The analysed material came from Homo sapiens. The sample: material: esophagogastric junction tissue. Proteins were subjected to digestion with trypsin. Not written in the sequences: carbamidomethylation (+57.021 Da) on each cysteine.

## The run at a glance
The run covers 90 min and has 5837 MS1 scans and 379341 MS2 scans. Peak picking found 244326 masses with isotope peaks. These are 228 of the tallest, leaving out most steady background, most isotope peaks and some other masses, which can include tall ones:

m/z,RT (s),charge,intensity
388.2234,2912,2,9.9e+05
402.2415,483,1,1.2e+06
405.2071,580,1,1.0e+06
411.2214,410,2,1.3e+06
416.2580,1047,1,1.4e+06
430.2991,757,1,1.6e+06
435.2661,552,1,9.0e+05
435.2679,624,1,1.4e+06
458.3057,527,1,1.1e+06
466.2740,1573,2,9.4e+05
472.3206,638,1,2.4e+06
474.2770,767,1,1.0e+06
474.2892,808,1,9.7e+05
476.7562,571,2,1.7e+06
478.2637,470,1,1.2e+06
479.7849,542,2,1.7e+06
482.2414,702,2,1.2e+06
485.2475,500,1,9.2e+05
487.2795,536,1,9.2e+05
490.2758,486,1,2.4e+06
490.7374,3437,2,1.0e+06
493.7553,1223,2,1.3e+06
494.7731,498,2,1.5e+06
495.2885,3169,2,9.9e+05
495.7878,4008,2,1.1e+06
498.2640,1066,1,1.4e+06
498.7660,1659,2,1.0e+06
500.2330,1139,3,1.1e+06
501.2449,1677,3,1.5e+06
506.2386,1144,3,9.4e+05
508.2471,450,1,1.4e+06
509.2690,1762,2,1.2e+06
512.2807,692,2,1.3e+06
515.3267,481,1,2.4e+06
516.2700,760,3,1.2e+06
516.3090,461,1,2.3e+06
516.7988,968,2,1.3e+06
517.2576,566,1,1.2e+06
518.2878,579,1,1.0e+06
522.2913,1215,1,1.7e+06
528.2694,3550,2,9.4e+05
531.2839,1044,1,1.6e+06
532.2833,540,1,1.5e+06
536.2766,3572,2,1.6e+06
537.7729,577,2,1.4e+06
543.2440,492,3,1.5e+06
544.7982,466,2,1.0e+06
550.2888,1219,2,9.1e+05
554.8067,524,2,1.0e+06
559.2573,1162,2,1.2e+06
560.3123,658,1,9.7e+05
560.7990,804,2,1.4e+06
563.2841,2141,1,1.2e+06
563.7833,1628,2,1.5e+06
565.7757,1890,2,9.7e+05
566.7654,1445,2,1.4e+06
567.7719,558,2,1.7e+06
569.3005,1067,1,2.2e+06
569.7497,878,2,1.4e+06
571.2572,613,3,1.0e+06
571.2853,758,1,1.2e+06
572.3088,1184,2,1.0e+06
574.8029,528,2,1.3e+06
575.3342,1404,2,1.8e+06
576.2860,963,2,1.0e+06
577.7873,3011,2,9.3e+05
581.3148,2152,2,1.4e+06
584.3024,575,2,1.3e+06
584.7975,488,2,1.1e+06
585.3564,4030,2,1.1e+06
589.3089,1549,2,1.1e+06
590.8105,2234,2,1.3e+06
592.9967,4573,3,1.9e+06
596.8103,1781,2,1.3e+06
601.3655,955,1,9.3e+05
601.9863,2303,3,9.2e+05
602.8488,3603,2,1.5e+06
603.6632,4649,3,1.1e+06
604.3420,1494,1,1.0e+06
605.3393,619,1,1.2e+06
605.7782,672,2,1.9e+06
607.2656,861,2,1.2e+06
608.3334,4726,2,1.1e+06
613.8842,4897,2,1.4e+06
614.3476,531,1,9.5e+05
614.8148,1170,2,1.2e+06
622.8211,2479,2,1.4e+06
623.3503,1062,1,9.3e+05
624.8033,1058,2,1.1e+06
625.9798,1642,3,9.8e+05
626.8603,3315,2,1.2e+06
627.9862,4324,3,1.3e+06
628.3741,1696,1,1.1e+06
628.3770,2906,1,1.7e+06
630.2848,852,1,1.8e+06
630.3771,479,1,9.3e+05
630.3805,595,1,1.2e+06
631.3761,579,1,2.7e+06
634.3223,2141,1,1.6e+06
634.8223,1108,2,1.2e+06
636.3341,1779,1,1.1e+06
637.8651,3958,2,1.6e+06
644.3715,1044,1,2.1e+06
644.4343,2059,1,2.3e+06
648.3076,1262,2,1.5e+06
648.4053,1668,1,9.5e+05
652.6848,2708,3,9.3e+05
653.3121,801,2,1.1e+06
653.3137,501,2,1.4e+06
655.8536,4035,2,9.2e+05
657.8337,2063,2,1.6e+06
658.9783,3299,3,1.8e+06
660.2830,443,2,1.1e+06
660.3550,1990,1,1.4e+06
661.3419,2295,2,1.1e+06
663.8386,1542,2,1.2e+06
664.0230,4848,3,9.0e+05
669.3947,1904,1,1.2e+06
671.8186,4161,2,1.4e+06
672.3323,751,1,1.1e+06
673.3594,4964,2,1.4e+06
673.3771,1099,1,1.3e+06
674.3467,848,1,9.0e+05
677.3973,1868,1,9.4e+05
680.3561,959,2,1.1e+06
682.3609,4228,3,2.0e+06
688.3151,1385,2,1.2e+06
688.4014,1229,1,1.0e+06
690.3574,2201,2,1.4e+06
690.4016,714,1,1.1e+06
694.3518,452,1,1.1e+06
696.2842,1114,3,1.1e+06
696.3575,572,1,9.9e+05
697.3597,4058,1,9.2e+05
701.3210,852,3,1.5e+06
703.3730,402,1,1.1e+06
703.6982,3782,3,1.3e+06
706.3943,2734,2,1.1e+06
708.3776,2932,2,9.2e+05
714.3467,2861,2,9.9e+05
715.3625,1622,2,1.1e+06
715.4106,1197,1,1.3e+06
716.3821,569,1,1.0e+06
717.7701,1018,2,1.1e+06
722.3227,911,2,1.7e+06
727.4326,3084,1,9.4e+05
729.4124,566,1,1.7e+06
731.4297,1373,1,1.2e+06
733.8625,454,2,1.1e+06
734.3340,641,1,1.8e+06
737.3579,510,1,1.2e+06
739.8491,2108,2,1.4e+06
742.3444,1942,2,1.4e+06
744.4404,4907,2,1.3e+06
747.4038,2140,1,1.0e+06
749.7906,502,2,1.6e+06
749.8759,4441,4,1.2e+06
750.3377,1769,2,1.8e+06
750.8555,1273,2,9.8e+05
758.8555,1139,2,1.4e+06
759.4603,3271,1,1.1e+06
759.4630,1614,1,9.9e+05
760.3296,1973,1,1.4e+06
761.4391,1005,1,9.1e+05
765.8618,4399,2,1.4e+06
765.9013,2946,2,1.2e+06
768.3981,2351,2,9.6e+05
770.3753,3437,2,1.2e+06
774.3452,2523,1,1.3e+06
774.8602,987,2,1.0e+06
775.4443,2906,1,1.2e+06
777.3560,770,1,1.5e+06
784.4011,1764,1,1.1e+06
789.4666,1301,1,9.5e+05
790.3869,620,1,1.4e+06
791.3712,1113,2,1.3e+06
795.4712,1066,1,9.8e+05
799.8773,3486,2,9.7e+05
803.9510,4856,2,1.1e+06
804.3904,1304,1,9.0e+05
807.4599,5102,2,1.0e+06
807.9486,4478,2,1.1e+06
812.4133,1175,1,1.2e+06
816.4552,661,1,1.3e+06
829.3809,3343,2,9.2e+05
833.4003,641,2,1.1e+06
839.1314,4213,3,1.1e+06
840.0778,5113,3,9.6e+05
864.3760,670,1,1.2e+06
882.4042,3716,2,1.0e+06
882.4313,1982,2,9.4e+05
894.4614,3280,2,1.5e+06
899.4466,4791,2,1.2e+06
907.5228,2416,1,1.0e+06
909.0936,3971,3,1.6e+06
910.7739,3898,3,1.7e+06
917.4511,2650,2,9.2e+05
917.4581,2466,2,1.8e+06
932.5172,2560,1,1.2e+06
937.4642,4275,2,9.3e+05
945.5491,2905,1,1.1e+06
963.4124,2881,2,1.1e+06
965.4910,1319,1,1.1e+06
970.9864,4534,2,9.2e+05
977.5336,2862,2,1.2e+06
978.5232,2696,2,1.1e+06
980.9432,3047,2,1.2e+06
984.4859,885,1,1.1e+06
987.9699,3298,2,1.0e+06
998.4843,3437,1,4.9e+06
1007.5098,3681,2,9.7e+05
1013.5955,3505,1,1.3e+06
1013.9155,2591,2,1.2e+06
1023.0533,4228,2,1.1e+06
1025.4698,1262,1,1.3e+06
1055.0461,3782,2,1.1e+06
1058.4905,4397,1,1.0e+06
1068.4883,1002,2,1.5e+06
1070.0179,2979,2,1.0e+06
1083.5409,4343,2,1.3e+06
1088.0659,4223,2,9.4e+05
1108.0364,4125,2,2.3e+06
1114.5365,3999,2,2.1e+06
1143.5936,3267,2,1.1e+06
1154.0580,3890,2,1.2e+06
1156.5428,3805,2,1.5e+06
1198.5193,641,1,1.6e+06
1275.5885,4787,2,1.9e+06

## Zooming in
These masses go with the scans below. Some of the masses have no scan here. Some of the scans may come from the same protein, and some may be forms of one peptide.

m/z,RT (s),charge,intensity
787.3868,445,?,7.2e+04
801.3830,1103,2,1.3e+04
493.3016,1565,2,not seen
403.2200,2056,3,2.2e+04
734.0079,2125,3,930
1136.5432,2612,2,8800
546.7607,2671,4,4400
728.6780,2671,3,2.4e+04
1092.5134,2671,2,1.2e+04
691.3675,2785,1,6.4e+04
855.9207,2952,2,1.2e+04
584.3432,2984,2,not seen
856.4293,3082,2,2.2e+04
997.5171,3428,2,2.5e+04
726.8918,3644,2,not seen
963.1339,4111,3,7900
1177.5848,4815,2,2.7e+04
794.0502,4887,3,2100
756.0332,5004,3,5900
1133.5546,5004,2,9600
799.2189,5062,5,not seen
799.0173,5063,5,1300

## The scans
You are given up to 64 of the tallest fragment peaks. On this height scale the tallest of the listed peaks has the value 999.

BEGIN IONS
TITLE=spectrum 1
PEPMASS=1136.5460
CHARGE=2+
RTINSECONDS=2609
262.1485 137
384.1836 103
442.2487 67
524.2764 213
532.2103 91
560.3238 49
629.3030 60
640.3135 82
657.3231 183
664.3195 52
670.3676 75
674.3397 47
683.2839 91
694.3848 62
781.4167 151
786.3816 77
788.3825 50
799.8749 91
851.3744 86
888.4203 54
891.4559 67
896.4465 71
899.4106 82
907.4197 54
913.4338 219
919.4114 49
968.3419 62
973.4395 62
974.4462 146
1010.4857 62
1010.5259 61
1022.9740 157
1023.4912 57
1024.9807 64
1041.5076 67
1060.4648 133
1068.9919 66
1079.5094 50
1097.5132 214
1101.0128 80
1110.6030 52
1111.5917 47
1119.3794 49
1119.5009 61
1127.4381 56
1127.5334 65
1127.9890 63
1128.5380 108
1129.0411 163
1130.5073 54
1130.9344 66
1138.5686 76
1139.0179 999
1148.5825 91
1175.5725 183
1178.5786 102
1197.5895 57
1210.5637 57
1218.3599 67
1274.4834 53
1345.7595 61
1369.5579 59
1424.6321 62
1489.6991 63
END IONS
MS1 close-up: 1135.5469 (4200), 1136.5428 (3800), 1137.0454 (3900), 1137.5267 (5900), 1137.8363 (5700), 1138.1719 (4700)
Top candidate: NIVGGTDQQYVSNDSGIYVSR (almost certain)
Protein: Synaptojanin-2-binding protein (SYNJ2BP, P57105)
Matched peaks: {"913.4338": "b9", "1097.5132": "y10", "524.2764": "y4", "657.3231": "b7", "1175.5725": "b11", "1022.9740": "y19^2", "781.4167": "y7", "262.1485": "y2", "1178.5786": "y11-18", "799.8749": "y14-17^2", "896.4465": "y8", "1127.5334": "prec-18^2", "973.4395": "y18^2", "1010.4857": "y9", "694.3848": "y6", "907.4197": "y16-18^2", "1079.5094": "y20^2"}

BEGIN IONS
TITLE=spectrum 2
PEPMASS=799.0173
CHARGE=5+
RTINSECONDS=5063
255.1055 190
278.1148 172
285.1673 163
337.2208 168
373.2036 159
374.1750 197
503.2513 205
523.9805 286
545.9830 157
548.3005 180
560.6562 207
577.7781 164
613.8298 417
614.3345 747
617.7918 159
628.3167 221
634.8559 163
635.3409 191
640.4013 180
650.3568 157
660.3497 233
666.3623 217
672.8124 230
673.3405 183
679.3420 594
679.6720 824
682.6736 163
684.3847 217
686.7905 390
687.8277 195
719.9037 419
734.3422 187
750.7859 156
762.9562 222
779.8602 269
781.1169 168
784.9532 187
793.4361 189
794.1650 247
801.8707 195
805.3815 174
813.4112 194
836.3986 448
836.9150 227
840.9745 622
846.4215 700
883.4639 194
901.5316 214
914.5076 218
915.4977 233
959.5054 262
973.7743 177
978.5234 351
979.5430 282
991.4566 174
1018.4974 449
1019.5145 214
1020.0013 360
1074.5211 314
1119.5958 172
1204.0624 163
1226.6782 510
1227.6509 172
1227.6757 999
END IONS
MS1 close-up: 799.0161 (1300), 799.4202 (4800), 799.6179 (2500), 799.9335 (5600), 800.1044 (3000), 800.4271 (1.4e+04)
Top candidate: RPAHLMALLQHVALQFEPGPLLCCLHADMLGSLGPK (about even)
Protein: Rho guanine nucleotide exchange factor 1 (ARHGEF1, Q92888), if the peptide is right
Matched peaks: {"679.6720": "y19^3 iso1", "679.3420": "y19^3", "1018.4974": "y19^2", "836.3986": "y15^2", "719.9037": "b13^2", "978.5234": "b17^2", "1074.5211": "y20-17^2", "779.8602": "y14^2", "684.3847": "b12^2", "560.6562": "b15^3", "634.8559": "b11^2"}

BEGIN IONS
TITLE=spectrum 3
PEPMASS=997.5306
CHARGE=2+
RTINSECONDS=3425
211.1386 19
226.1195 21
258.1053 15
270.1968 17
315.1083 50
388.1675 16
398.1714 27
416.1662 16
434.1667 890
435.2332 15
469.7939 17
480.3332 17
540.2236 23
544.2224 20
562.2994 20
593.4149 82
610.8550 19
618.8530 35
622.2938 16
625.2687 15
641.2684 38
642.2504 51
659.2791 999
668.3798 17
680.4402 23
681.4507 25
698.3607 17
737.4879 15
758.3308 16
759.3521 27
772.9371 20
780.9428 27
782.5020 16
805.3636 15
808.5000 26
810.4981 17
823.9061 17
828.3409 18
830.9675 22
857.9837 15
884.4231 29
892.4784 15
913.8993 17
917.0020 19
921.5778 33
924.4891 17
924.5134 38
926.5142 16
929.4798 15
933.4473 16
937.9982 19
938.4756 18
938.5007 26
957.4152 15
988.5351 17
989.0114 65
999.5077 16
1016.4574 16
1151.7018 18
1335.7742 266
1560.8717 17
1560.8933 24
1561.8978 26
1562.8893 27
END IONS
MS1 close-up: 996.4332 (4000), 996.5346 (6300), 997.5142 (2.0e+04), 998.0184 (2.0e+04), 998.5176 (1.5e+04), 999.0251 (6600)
Top candidate: LRPLLSQLGGNSVPQPGCT (almost certain)
Protein: Rho guanine nucleotide exchange factor 1 (ARHGEF1, Q92888)
Matched peaks: {"659.2791": "y6", "434.1667": "y4", "1335.7742": "b13", "593.4149": "b5", "989.0114": "prec-17^2", "642.2504": "y6-17", "641.2684": "y6-18", "618.8530": "b12^2", "921.5778": "b8", "1562.8893": "b15 iso2", "780.9428": "b15^2", "1561.8978": "b15 iso1", "938.5007": "b18^2 iso1", "808.5000": "b7", "1560.8933": "b15", "540.2236": "internal PQPGC", "680.4402": "b6", "226.1195": "internal PQ", "544.2224": "y5-18", "937.9982": "b18^2", "828.3409": "y8-17", "270.1968": "b2", "480.3332": "b4", "668.3798": "b13^2", "988.5351": "prec-18^2", "416.1662": "y4-18", "1016.4574": "y10", "857.9837": "b17^2", "929.4798": "b18-17^2"}

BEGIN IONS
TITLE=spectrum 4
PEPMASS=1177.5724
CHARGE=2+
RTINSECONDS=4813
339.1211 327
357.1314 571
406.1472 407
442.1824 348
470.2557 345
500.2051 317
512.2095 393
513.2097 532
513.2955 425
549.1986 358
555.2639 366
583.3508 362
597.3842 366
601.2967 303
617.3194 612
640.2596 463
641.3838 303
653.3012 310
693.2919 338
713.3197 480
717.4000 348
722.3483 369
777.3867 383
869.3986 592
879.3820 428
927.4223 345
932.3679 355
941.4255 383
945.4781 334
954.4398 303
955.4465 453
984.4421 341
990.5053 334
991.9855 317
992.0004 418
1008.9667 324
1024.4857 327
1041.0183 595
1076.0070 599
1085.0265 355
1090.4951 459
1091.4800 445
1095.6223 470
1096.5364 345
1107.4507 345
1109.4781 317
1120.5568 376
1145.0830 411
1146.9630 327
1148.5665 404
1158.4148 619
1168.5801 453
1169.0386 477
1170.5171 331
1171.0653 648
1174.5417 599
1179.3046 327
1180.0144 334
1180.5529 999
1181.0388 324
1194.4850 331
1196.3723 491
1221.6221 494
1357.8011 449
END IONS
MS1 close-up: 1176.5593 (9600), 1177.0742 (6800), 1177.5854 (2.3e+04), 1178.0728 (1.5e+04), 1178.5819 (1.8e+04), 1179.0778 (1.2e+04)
Top candidate: DGTTHQTSLELFMYLNEVAGK (highly likely)
Protein: Argininosuccinate synthase (ASS1, P00966)
Matched peaks: {"617.3194": "y6", "1076.0070": "b19^2", "1041.0183": "y18^2", "869.3986": "b15^2", "357.1314": "b4-18", "1169.0386": "prec-17^2", "640.2596": "b6", "1168.5801": "prec-18^2", "512.2095": "b5", "941.4255": "b9", "990.5053": "y17^2"}

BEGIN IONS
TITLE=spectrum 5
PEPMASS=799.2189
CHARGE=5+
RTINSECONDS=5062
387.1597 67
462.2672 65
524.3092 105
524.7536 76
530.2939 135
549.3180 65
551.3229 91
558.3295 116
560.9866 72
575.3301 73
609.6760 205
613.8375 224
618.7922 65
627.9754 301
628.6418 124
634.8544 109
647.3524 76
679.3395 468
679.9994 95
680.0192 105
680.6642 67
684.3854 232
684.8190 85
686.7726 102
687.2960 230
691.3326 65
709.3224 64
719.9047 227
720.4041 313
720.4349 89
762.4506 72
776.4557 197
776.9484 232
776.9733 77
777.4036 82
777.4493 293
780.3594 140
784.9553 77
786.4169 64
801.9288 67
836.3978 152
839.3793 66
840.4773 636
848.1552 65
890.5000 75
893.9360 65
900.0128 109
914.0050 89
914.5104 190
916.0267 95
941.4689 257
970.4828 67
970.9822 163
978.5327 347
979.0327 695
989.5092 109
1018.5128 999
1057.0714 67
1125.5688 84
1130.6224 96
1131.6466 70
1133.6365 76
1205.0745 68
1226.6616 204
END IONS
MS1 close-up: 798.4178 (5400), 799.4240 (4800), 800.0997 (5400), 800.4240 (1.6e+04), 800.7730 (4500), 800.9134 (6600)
Top candidate: RPAHLMALLQHVALQFEPGPLLCCLHADMLGSLGPK isolated at M+1 (highly likely)
Protein: Rho guanine nucleotide exchange factor 1 (ARHGEF1, Q92888)
Matched peaks: {"1018.5128": "y19^2", "979.0327": "b17^2 iso1", "840.4773": "b15^2", "679.3395": "y19^3", "978.5327": "b17^2", "720.4041": "b13^2 iso1", "627.9754": "y17^3", "941.4689": "y17^2", "684.3854": "b12^2", "719.9047": "b13^2", "609.6760": "b16^3", "776.4557": "b14^2", "914.5104": "b16^2 iso1", "836.3978": "y15^2", "558.3295": "y6", "634.8544": "b11^2", "914.0050": "b16^2", "1125.5688": "y11", "777.4036": "b7", "890.5000": "b8", "575.3301": "b5", "1131.6466": "b10", "691.3326": "y13-17^2"}

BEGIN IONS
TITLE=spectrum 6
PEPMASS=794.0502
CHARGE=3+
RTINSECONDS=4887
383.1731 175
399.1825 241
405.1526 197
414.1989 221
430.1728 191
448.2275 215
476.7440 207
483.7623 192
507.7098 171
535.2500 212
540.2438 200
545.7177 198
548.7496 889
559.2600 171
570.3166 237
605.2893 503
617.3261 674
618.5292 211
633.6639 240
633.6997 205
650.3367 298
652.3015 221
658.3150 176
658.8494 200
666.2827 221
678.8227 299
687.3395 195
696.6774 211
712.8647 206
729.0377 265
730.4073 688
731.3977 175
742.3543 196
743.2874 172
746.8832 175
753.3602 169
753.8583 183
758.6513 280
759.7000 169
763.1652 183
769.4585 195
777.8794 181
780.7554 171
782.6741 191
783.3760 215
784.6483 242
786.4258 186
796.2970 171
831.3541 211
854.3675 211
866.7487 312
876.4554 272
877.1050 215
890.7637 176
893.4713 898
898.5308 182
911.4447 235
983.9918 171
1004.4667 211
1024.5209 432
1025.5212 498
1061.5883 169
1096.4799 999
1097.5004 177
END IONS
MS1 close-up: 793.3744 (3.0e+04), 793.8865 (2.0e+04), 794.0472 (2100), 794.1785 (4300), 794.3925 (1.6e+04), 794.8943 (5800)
Top candidate: none found

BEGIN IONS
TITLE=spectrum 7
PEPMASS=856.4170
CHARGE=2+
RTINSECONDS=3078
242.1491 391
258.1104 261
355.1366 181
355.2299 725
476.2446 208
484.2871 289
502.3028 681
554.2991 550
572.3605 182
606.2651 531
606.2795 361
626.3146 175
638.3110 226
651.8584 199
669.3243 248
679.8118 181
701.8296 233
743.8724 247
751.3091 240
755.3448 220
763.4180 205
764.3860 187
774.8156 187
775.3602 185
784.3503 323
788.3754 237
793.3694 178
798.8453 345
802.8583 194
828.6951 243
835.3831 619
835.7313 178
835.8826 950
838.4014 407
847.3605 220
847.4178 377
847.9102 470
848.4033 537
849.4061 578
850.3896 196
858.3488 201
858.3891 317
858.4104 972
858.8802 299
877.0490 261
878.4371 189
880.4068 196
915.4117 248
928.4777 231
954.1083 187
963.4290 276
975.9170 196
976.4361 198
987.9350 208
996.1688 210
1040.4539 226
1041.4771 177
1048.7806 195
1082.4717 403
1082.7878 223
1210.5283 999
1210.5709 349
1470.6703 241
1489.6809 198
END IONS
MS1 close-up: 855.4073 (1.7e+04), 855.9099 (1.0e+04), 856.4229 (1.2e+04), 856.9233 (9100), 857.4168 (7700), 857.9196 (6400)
Top candidate: QLLFPAEEDN[+0.9840]GAGPPR (more likely than not)
Protein: Rho guanine nucleotide exchange factor 1 (ARHGEF1, Q92888), if the peptide is right
Matched peaks: {"1210.5283": "y12", "355.2299": "b3", "502.3028": "b4", "554.2991": "y6", "242.1491": "b2", "784.3503": "y8", "484.2871": "b4-18", "669.3243": "y7", "1470.6703": "y14", "928.4777": "b8"}

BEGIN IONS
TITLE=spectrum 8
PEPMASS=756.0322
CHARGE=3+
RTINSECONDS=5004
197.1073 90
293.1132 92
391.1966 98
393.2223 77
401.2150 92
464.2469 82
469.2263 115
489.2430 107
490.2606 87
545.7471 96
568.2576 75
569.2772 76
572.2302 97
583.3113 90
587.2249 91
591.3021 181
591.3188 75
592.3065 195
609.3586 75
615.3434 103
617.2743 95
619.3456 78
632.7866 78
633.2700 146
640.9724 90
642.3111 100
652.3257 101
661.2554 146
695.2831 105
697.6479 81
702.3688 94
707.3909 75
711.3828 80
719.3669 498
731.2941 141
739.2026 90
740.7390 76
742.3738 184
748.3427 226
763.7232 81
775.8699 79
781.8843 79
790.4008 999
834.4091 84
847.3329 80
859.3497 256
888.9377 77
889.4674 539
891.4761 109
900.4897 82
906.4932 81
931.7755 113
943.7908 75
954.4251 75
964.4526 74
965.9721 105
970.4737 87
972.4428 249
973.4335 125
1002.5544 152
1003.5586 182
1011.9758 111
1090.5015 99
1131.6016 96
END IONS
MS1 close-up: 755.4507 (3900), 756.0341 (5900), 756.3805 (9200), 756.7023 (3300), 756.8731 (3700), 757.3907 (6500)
Top candidate: TWDQEAQIYELVAQTVSER (almost certain)
Protein: Rho guanine nucleotide exchange factor 1 (ARHGEF1, Q92888)
Matched peaks: {"790.4008": "y7", "889.4674": "y8", "719.3669": "y6", "859.3497": "b7", "972.4428": "b8", "1003.5586": "y9 iso1", "591.3021": "y5", "1002.5544": "y9", "731.2941": "b6", "391.1966": "y3", "1131.6016": "y10", "490.2606": "y4", "954.4251": "b8-18"}

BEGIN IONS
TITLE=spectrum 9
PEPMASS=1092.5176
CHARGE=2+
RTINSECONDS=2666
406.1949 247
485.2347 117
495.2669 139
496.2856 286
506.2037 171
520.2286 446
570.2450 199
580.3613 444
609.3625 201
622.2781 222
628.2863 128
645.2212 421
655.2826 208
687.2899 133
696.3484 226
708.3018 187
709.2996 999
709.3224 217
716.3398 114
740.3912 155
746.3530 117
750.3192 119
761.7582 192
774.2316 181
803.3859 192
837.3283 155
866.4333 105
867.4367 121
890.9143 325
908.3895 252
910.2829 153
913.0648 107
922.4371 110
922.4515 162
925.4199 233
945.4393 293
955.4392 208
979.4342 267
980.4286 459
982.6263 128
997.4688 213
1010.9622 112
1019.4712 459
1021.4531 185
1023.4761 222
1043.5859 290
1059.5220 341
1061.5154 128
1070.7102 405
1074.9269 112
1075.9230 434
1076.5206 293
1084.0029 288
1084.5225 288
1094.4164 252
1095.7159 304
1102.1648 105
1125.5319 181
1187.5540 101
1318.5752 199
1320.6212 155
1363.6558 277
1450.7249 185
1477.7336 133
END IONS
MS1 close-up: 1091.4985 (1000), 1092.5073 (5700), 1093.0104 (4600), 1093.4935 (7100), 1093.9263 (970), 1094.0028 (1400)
Top candidate: LLMHLEEMQHTISTDEEK (almost certain)
Protein: Rho guanine nucleotide exchange factor 1 (ARHGEF1, Q92888)
Matched peaks: {"1019.4712": "b17^2", "520.2286": "y4", "1084.0029": "prec-17^2", "1363.6558": "b11", "979.4342": "y16^2", "997.4688": "b8", "1318.5752": "y11", "803.3859": "y7-18", "708.3018": "y6", "1125.5319": "b9", "495.2669": "b4", "1010.9622": "b17-17^2", "922.4371": "y8", "866.4333": "b7", "1187.5540": "y10"}

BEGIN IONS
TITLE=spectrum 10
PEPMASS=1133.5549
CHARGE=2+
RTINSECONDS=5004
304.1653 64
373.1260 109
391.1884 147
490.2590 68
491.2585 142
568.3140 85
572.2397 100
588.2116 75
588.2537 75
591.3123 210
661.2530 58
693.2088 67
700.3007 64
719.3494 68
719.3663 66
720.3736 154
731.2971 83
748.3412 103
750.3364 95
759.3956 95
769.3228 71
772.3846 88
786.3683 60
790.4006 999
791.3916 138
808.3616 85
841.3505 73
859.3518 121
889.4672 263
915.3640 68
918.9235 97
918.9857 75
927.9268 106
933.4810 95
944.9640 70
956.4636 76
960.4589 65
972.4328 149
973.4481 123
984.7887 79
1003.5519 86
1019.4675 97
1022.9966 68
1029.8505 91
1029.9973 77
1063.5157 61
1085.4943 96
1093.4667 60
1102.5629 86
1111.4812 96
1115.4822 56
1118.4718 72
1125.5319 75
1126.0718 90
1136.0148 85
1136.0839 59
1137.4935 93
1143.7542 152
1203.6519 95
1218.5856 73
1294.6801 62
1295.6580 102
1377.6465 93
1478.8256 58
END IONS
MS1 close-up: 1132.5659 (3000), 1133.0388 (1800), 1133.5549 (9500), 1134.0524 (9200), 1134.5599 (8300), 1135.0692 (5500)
The same neutral mass as scan 8, in a different charge state and at about the same time. The peaks in common include that scan's b7, b8, y3, y4, y5, y6, y7 and y8.
Top candidate: TWDQEAQIYELVAQTVSER (almost certain)
Protein: Rho guanine nucleotide exchange factor 1 (ARHGEF1, Q92888)
Matched peaks: {"790.4006": "y7", "889.4672": "y8", "591.3123": "y5", "972.4328": "b8", "391.1884": "y3", "859.3518": "b7", "759.3956": "y13-18^2", "1377.6465": "b11", "772.3846": "y7-18", "731.2971": "b6", "841.3505": "b7-18", "1118.4718": "b9-17", "490.2590": "y4", "719.3663": "y6", "304.1653": "y2", "1294.6801": "y11"}

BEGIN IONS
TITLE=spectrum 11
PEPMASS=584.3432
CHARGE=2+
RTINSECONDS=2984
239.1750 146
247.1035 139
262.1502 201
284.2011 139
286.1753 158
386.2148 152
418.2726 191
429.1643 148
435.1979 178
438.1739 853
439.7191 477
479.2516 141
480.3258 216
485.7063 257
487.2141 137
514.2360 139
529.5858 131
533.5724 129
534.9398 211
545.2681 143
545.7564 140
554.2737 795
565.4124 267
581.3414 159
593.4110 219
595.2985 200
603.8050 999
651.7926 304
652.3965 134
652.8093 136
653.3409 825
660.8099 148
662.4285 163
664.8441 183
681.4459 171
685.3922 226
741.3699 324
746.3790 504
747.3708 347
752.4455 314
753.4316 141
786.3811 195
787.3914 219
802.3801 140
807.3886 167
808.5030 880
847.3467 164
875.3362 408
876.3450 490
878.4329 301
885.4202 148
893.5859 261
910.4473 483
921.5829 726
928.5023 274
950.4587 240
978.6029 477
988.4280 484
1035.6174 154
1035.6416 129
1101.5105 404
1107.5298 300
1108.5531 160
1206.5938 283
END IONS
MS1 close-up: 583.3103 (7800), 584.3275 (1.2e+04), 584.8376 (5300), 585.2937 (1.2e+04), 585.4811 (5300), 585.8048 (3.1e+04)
Compared with scan 3, this peptide measures about 826.37 Da lighter. Recurring here: that scan's b4, b5, b7 and b8.
Top candidate: LRPLLSQLGGN (almost certain)
Protein: Rho guanine nucleotide exchange factor 1 (ARHGEF1, Q92888)
Matched peaks: {"808.5030": "b7", "921.5829": "b8", "978.6029": "b9", "565.4124": "a5", "893.5859": "a8", "593.4110": "b5", "480.3258": "b4", "662.4285": "b6-18", "247.1035": "y3", "1035.6416": "b10"}

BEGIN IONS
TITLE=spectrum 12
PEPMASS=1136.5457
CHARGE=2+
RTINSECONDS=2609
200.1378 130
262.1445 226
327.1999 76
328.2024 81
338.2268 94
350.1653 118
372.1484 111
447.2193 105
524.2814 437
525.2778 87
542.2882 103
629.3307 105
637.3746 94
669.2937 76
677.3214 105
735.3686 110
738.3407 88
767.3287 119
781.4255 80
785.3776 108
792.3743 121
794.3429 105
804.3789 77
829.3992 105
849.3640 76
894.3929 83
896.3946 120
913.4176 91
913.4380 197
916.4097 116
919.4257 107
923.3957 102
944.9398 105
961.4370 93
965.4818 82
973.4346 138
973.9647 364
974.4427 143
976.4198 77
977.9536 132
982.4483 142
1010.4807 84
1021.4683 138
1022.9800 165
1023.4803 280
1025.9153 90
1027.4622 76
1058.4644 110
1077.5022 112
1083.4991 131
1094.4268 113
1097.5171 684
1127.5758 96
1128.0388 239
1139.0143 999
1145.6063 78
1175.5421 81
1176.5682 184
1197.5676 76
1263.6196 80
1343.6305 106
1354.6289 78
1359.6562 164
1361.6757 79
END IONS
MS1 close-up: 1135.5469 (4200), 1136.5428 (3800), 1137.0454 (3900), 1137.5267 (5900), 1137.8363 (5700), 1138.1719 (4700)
Same precursor as scan 1 and at about the same time. Recurring here: scan 1's b9, y4, y7, y9, y10, y18^2 and y19^2.
Top candidate: NIVGGTDQQYVSNDSGIYVSR (almost certain)
Protein: Synaptojanin-2-binding protein (SYNJ2BP, P57105)
Matched peaks: {"1097.5171": "y10", "524.2814": "y4", "1023.4803": "y19^2 iso1", "1128.0388": "prec-17^2", "913.4380": "b9", "1022.9800": "y19^2", "1359.6562": "y12", "973.4346": "y18^2", "200.1378": "a2", "896.3946": "b9-17", "916.4097": "y16^2", "372.1484": "internal DQQ", "735.3686": "y13-18^2", "785.3776": "b8", "944.9398": "y17^2", "542.2882": "b6", "637.3746": "y5", "1010.4807": "y9", "781.4255": "y7", "327.1999": "b3"}

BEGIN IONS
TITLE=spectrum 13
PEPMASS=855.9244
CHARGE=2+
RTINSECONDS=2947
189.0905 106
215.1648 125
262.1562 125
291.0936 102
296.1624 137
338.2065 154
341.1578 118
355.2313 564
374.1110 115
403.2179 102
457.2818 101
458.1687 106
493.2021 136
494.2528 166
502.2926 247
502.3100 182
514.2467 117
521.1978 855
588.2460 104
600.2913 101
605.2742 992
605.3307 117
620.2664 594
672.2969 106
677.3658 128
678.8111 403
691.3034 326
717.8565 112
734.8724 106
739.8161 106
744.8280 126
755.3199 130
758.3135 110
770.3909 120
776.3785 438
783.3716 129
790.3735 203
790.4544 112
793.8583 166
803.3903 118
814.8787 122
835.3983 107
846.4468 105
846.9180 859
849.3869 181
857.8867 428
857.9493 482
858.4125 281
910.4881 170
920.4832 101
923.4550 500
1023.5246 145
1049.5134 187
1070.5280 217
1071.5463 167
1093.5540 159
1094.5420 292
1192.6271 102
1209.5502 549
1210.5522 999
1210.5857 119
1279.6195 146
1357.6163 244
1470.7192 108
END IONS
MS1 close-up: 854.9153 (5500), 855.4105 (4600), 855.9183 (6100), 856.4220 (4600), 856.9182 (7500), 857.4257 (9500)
Top candidate: QLLFPAEEDNGAGPPR (about even)
Protein: Rho guanine nucleotide exchange factor 1 (ARHGEF1, Q92888), if the peptide is right
Matched peaks: {"605.2742": "y12^2", "846.9180": "prec-18^2", "355.2313": "b3", "1209.5502": "y12", "678.8111": "y13^2", "502.3100": "b4", "338.2065": "b3-17", "783.3716": "y8"}

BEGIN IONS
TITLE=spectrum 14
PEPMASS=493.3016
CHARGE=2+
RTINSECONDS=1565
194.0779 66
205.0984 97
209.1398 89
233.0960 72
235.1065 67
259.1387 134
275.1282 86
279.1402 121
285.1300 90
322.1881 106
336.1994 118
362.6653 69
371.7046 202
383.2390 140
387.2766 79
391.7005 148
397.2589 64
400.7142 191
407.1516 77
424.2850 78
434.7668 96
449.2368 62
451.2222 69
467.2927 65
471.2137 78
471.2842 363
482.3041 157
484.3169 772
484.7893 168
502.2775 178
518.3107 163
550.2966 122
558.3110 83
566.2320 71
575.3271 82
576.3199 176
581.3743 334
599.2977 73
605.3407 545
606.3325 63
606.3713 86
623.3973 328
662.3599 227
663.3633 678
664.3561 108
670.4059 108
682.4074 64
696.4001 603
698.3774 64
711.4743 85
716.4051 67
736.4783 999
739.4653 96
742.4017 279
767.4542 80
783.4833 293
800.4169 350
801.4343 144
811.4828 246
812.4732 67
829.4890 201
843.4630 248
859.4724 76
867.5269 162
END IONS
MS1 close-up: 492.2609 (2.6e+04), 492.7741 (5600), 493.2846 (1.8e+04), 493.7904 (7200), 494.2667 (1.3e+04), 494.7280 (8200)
Top candidate: TMLRPVLR (highly likely)
Protein: Rho guanine nucleotide exchange factor 1 (ARHGEF1, Q92888)
Matched peaks: {"736.4783": "y6-17", "484.3169": "y4", "623.3973": "y5-17", "783.4833": "a7", "811.4828": "b7", "502.2775": "b4", "484.7893": "prec-17^2", "867.5269": "y7-17", "205.0984": "a2", "387.2766": "y3", "233.0960": "b2", "467.2927": "y4-17"}

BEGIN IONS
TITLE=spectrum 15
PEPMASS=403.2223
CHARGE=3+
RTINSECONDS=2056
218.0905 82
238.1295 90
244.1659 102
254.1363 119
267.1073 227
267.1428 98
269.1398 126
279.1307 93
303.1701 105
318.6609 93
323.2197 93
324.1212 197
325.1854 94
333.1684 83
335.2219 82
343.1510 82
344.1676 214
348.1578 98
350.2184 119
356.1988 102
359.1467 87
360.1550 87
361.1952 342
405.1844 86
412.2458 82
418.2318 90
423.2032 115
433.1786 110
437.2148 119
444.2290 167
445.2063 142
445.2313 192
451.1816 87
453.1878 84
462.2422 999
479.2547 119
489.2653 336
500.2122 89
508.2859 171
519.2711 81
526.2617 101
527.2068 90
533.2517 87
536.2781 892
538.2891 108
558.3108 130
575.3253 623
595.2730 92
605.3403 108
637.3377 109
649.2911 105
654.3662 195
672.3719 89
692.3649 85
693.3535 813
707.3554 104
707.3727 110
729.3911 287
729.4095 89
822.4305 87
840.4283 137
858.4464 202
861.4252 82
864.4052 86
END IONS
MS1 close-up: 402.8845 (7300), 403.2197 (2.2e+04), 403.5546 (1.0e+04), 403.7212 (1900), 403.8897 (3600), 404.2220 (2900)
Top candidate: LVHEGPLTWR (almost certain)
Protein: Rho guanine nucleotide exchange factor 1 (ARHGEF1, Q92888)
Matched peaks: {"462.2422": "y3", "536.2781": "b5", "575.3253": "y4", "361.1952": "y2", "267.1073": "internal HE", "344.1676": "y2-17", "858.4464": "y7", "654.3662": "y5-18", "508.2859": "a5", "444.2290": "y3-18", "840.4283": "y7-18", "558.3108": "y4-17", "350.2184": "b3", "479.2547": "b4", "356.1988": "y6-18^2", "672.3719": "y5", "729.4095": "y6"}

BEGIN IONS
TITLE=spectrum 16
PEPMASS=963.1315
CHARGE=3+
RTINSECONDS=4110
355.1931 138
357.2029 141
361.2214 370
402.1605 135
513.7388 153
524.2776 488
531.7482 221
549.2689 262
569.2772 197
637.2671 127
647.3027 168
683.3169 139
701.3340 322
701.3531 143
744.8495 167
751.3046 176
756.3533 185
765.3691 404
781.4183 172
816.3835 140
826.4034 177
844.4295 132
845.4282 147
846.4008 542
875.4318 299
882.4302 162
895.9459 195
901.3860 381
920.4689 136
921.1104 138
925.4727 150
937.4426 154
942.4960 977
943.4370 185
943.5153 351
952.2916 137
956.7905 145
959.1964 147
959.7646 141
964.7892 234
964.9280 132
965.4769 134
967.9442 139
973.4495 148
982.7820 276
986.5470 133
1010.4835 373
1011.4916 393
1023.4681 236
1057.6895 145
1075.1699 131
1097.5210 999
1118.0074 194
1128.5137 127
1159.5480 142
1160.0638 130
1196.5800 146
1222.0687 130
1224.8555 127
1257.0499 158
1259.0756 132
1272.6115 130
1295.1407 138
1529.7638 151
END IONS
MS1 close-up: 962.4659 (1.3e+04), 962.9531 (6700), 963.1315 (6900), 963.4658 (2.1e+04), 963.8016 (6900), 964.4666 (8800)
Against scan 1, this peptide measures about 615.30 Da heavier. Shared peaks include that scan's y4, y7, y9, y10 and y18^2. Shifted by that mass: scan 1's b7 to 1272.6115 (b14 here).
Top candidate: GPSGLGFNIVGGTDQQYVSNDSGIYVSR (highly likely)
Protein: Synaptojanin-2-binding protein (SYNJ2BP, P57105)
Matched peaks: {"1097.5210": "y10", "942.4960": "b10", "524.2776": "y4", "1011.4916": "y9 iso1", "1010.4835": "y9", "361.2214": "y3", "549.2689": "y10^2", "826.4034": "b9-17", "781.4183": "y7", "925.4727": "b10-17", "973.4495": "y18^2", "1196.5800": "y11", "1295.1407": "y24^2", "402.1605": "internal GTDQ", "964.9280": "y18-17^2", "1272.6115": "b14"}

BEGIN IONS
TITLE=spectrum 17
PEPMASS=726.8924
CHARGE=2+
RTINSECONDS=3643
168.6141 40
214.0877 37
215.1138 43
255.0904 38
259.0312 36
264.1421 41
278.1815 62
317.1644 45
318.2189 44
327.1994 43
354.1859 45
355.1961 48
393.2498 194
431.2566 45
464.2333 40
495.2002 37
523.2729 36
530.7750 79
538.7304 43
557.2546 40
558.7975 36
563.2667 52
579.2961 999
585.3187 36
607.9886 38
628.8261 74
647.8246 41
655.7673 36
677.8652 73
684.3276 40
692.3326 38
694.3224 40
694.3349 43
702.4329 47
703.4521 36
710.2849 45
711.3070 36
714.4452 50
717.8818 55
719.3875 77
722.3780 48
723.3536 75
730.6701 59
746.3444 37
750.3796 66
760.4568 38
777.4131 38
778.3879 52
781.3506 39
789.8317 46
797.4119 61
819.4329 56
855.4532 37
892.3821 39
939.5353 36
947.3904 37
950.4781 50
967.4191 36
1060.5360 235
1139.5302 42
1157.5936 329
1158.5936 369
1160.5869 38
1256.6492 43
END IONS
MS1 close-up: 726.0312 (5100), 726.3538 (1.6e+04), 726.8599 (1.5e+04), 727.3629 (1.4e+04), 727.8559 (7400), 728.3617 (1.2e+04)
Top candidate: VPVPPNVAFELDR (highly likely)
Protein: Rho guanine nucleotide exchange factor 1 (ARHGEF1, Q92888)
Matched peaks: {"579.2961": "y10^2", "1158.5936": "y10 iso1", "1157.5936": "y10", "1060.5360": "y9", "393.2498": "b4", "530.7750": "y9^2", "628.8261": "y11^2", "750.3796": "y6", "278.1815": "b3-18", "717.8818": "prec-18^2", "1256.6492": "y11"}

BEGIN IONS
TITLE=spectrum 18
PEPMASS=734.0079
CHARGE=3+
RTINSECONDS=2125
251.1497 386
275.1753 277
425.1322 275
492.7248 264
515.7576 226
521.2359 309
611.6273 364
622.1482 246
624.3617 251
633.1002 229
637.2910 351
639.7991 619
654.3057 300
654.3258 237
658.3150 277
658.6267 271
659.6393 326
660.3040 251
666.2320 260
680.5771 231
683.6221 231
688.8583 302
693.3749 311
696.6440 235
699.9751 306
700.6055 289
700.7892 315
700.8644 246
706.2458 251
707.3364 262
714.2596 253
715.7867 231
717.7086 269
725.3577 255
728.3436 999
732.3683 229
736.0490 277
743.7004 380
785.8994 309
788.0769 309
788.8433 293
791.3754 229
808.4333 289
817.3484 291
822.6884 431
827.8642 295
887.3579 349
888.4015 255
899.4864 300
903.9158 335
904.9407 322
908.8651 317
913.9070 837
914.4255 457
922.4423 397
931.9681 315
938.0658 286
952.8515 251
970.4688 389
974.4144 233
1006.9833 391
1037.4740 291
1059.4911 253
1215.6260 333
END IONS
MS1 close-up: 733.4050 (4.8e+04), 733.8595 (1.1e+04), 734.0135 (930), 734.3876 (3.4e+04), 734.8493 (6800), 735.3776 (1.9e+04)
Top candidate: LLM[+15.9949]HLEEMQHTISTDEEK (about even)
Protein: Rho guanine nucleotide exchange factor 1 (ARHGEF1, Q92888), if the peptide is right
Matched peaks: {"728.3436": "prec-17^3", "913.9070": "y15^2", "639.7991": "b10^2", "922.4423": "y8", "521.2359": "y9-18^2", "788.8433": "y13^2", "658.6267": "y16^3", "1059.4911": "y9", "624.3617": "b5"}

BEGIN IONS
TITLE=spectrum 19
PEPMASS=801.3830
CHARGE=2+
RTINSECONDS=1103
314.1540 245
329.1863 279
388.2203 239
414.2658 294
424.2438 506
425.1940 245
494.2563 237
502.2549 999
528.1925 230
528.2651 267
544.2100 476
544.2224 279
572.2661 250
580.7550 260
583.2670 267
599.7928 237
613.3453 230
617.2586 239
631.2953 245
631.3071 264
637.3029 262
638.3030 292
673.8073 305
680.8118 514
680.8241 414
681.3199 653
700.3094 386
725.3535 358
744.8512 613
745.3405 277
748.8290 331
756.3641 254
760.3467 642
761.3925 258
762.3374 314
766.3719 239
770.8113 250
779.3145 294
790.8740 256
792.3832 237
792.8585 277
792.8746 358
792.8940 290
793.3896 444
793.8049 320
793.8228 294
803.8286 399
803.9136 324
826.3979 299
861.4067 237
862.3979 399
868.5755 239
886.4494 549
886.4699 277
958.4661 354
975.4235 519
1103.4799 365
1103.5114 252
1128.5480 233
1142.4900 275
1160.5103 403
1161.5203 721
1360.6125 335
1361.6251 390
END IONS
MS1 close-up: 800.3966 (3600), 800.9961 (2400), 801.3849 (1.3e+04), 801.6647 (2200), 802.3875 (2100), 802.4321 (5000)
Top candidate: LQSIGQNTEEPTER (almost certain)
Protein: Rho guanine nucleotide exchange factor 1 (ARHGEF1, Q92888)
Matched peaks: {"502.2549": "y4", "681.3199": "y12^2 iso1", "760.3467": "y6", "744.8512": "y13^2", "975.4235": "y8", "680.8241": "y12^2", "1160.5103": "y10", "1361.6251": "y12 iso1", "792.8746": "prec-17^2", "1360.6125": "y12", "329.1863": "b3", "1142.4900": "y10-18", "631.3071": "y5", "637.3029": "y11^2", "580.7550": "y10^2", "1103.5114": "y9", "792.3832": "prec-18^2", "861.4067": "y7"}

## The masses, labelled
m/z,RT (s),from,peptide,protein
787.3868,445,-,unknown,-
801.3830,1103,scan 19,LQSIGQNTEEPTER,ARHGEF1
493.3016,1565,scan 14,TMLRPVLR,ARHGEF1
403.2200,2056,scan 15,LVHEGPLTWR,ARHGEF1
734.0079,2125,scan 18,LLM[+15.9949]HLEEMQHTISTDEEK (uncertain),"ARHGEF1, if the peptide is right"
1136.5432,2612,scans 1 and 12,NIVGGTDQQYVSNDSGIYVSR,SYNJ2BP
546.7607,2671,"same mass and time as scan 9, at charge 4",LLMHLEEMQHTISTDEEK,ARHGEF1
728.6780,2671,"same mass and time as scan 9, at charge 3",LLMHLEEMQHTISTDEEK,ARHGEF1
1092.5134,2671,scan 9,LLMHLEEMQHTISTDEEK,ARHGEF1
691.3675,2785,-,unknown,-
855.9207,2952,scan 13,QLLFPAEEDNGAGPPR (uncertain),"ARHGEF1, if the peptide is right"
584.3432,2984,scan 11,LRPLLSQLGGN,ARHGEF1
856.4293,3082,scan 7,QLLFPAEEDN[+0.9840]GAGPPR (uncertain),"ARHGEF1, if the peptide is right"
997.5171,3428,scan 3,LRPLLSQLGGNSVPQPGCT,ARHGEF1
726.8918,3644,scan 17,VPVPPNVAFELDR,ARHGEF1
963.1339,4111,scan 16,GPSGLGFNIVGGTDQQYVSNDSGIYVSR,SYNJ2BP
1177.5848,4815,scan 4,DGTTHQTSLELFMYLNEVAGK,ASS1
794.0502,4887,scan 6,unknown,-
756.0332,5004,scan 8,TWDQEAQIYELVAQTVSER,ARHGEF1
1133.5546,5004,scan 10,TWDQEAQIYELVAQTVSER,ARHGEF1
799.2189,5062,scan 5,RPAHLMALLQHVALQFEPGPLLCCLHADMLGSLGPK isolated at M+1,ARHGEF1
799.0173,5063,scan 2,RPAHLMALLQHVALQFEPGPLLCCLHADMLGSLGPK (uncertain),"ARHGEF1, if the peptide is right"

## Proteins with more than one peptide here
- Scans 1, 12 and 16: 2 peptides of Synaptojanin-2-binding protein (SYNJ2BP, P57105). These scans cover residues 19-46 of its 145 residues.
- Scans 3, 5, 8, 9, 10, 11, 14, 15, 17 and 19: 9 peptides of Rho guanine nucleotide exchange factor 1 (ARHGEF1, Q92888). These scans cover residues 55-90, 112-124, 197-214, 572-585, 648-657, 702-709, 730-748 and 894-912 of its 912 residues. Scans 2, 7, 13 and 18 may belong here too.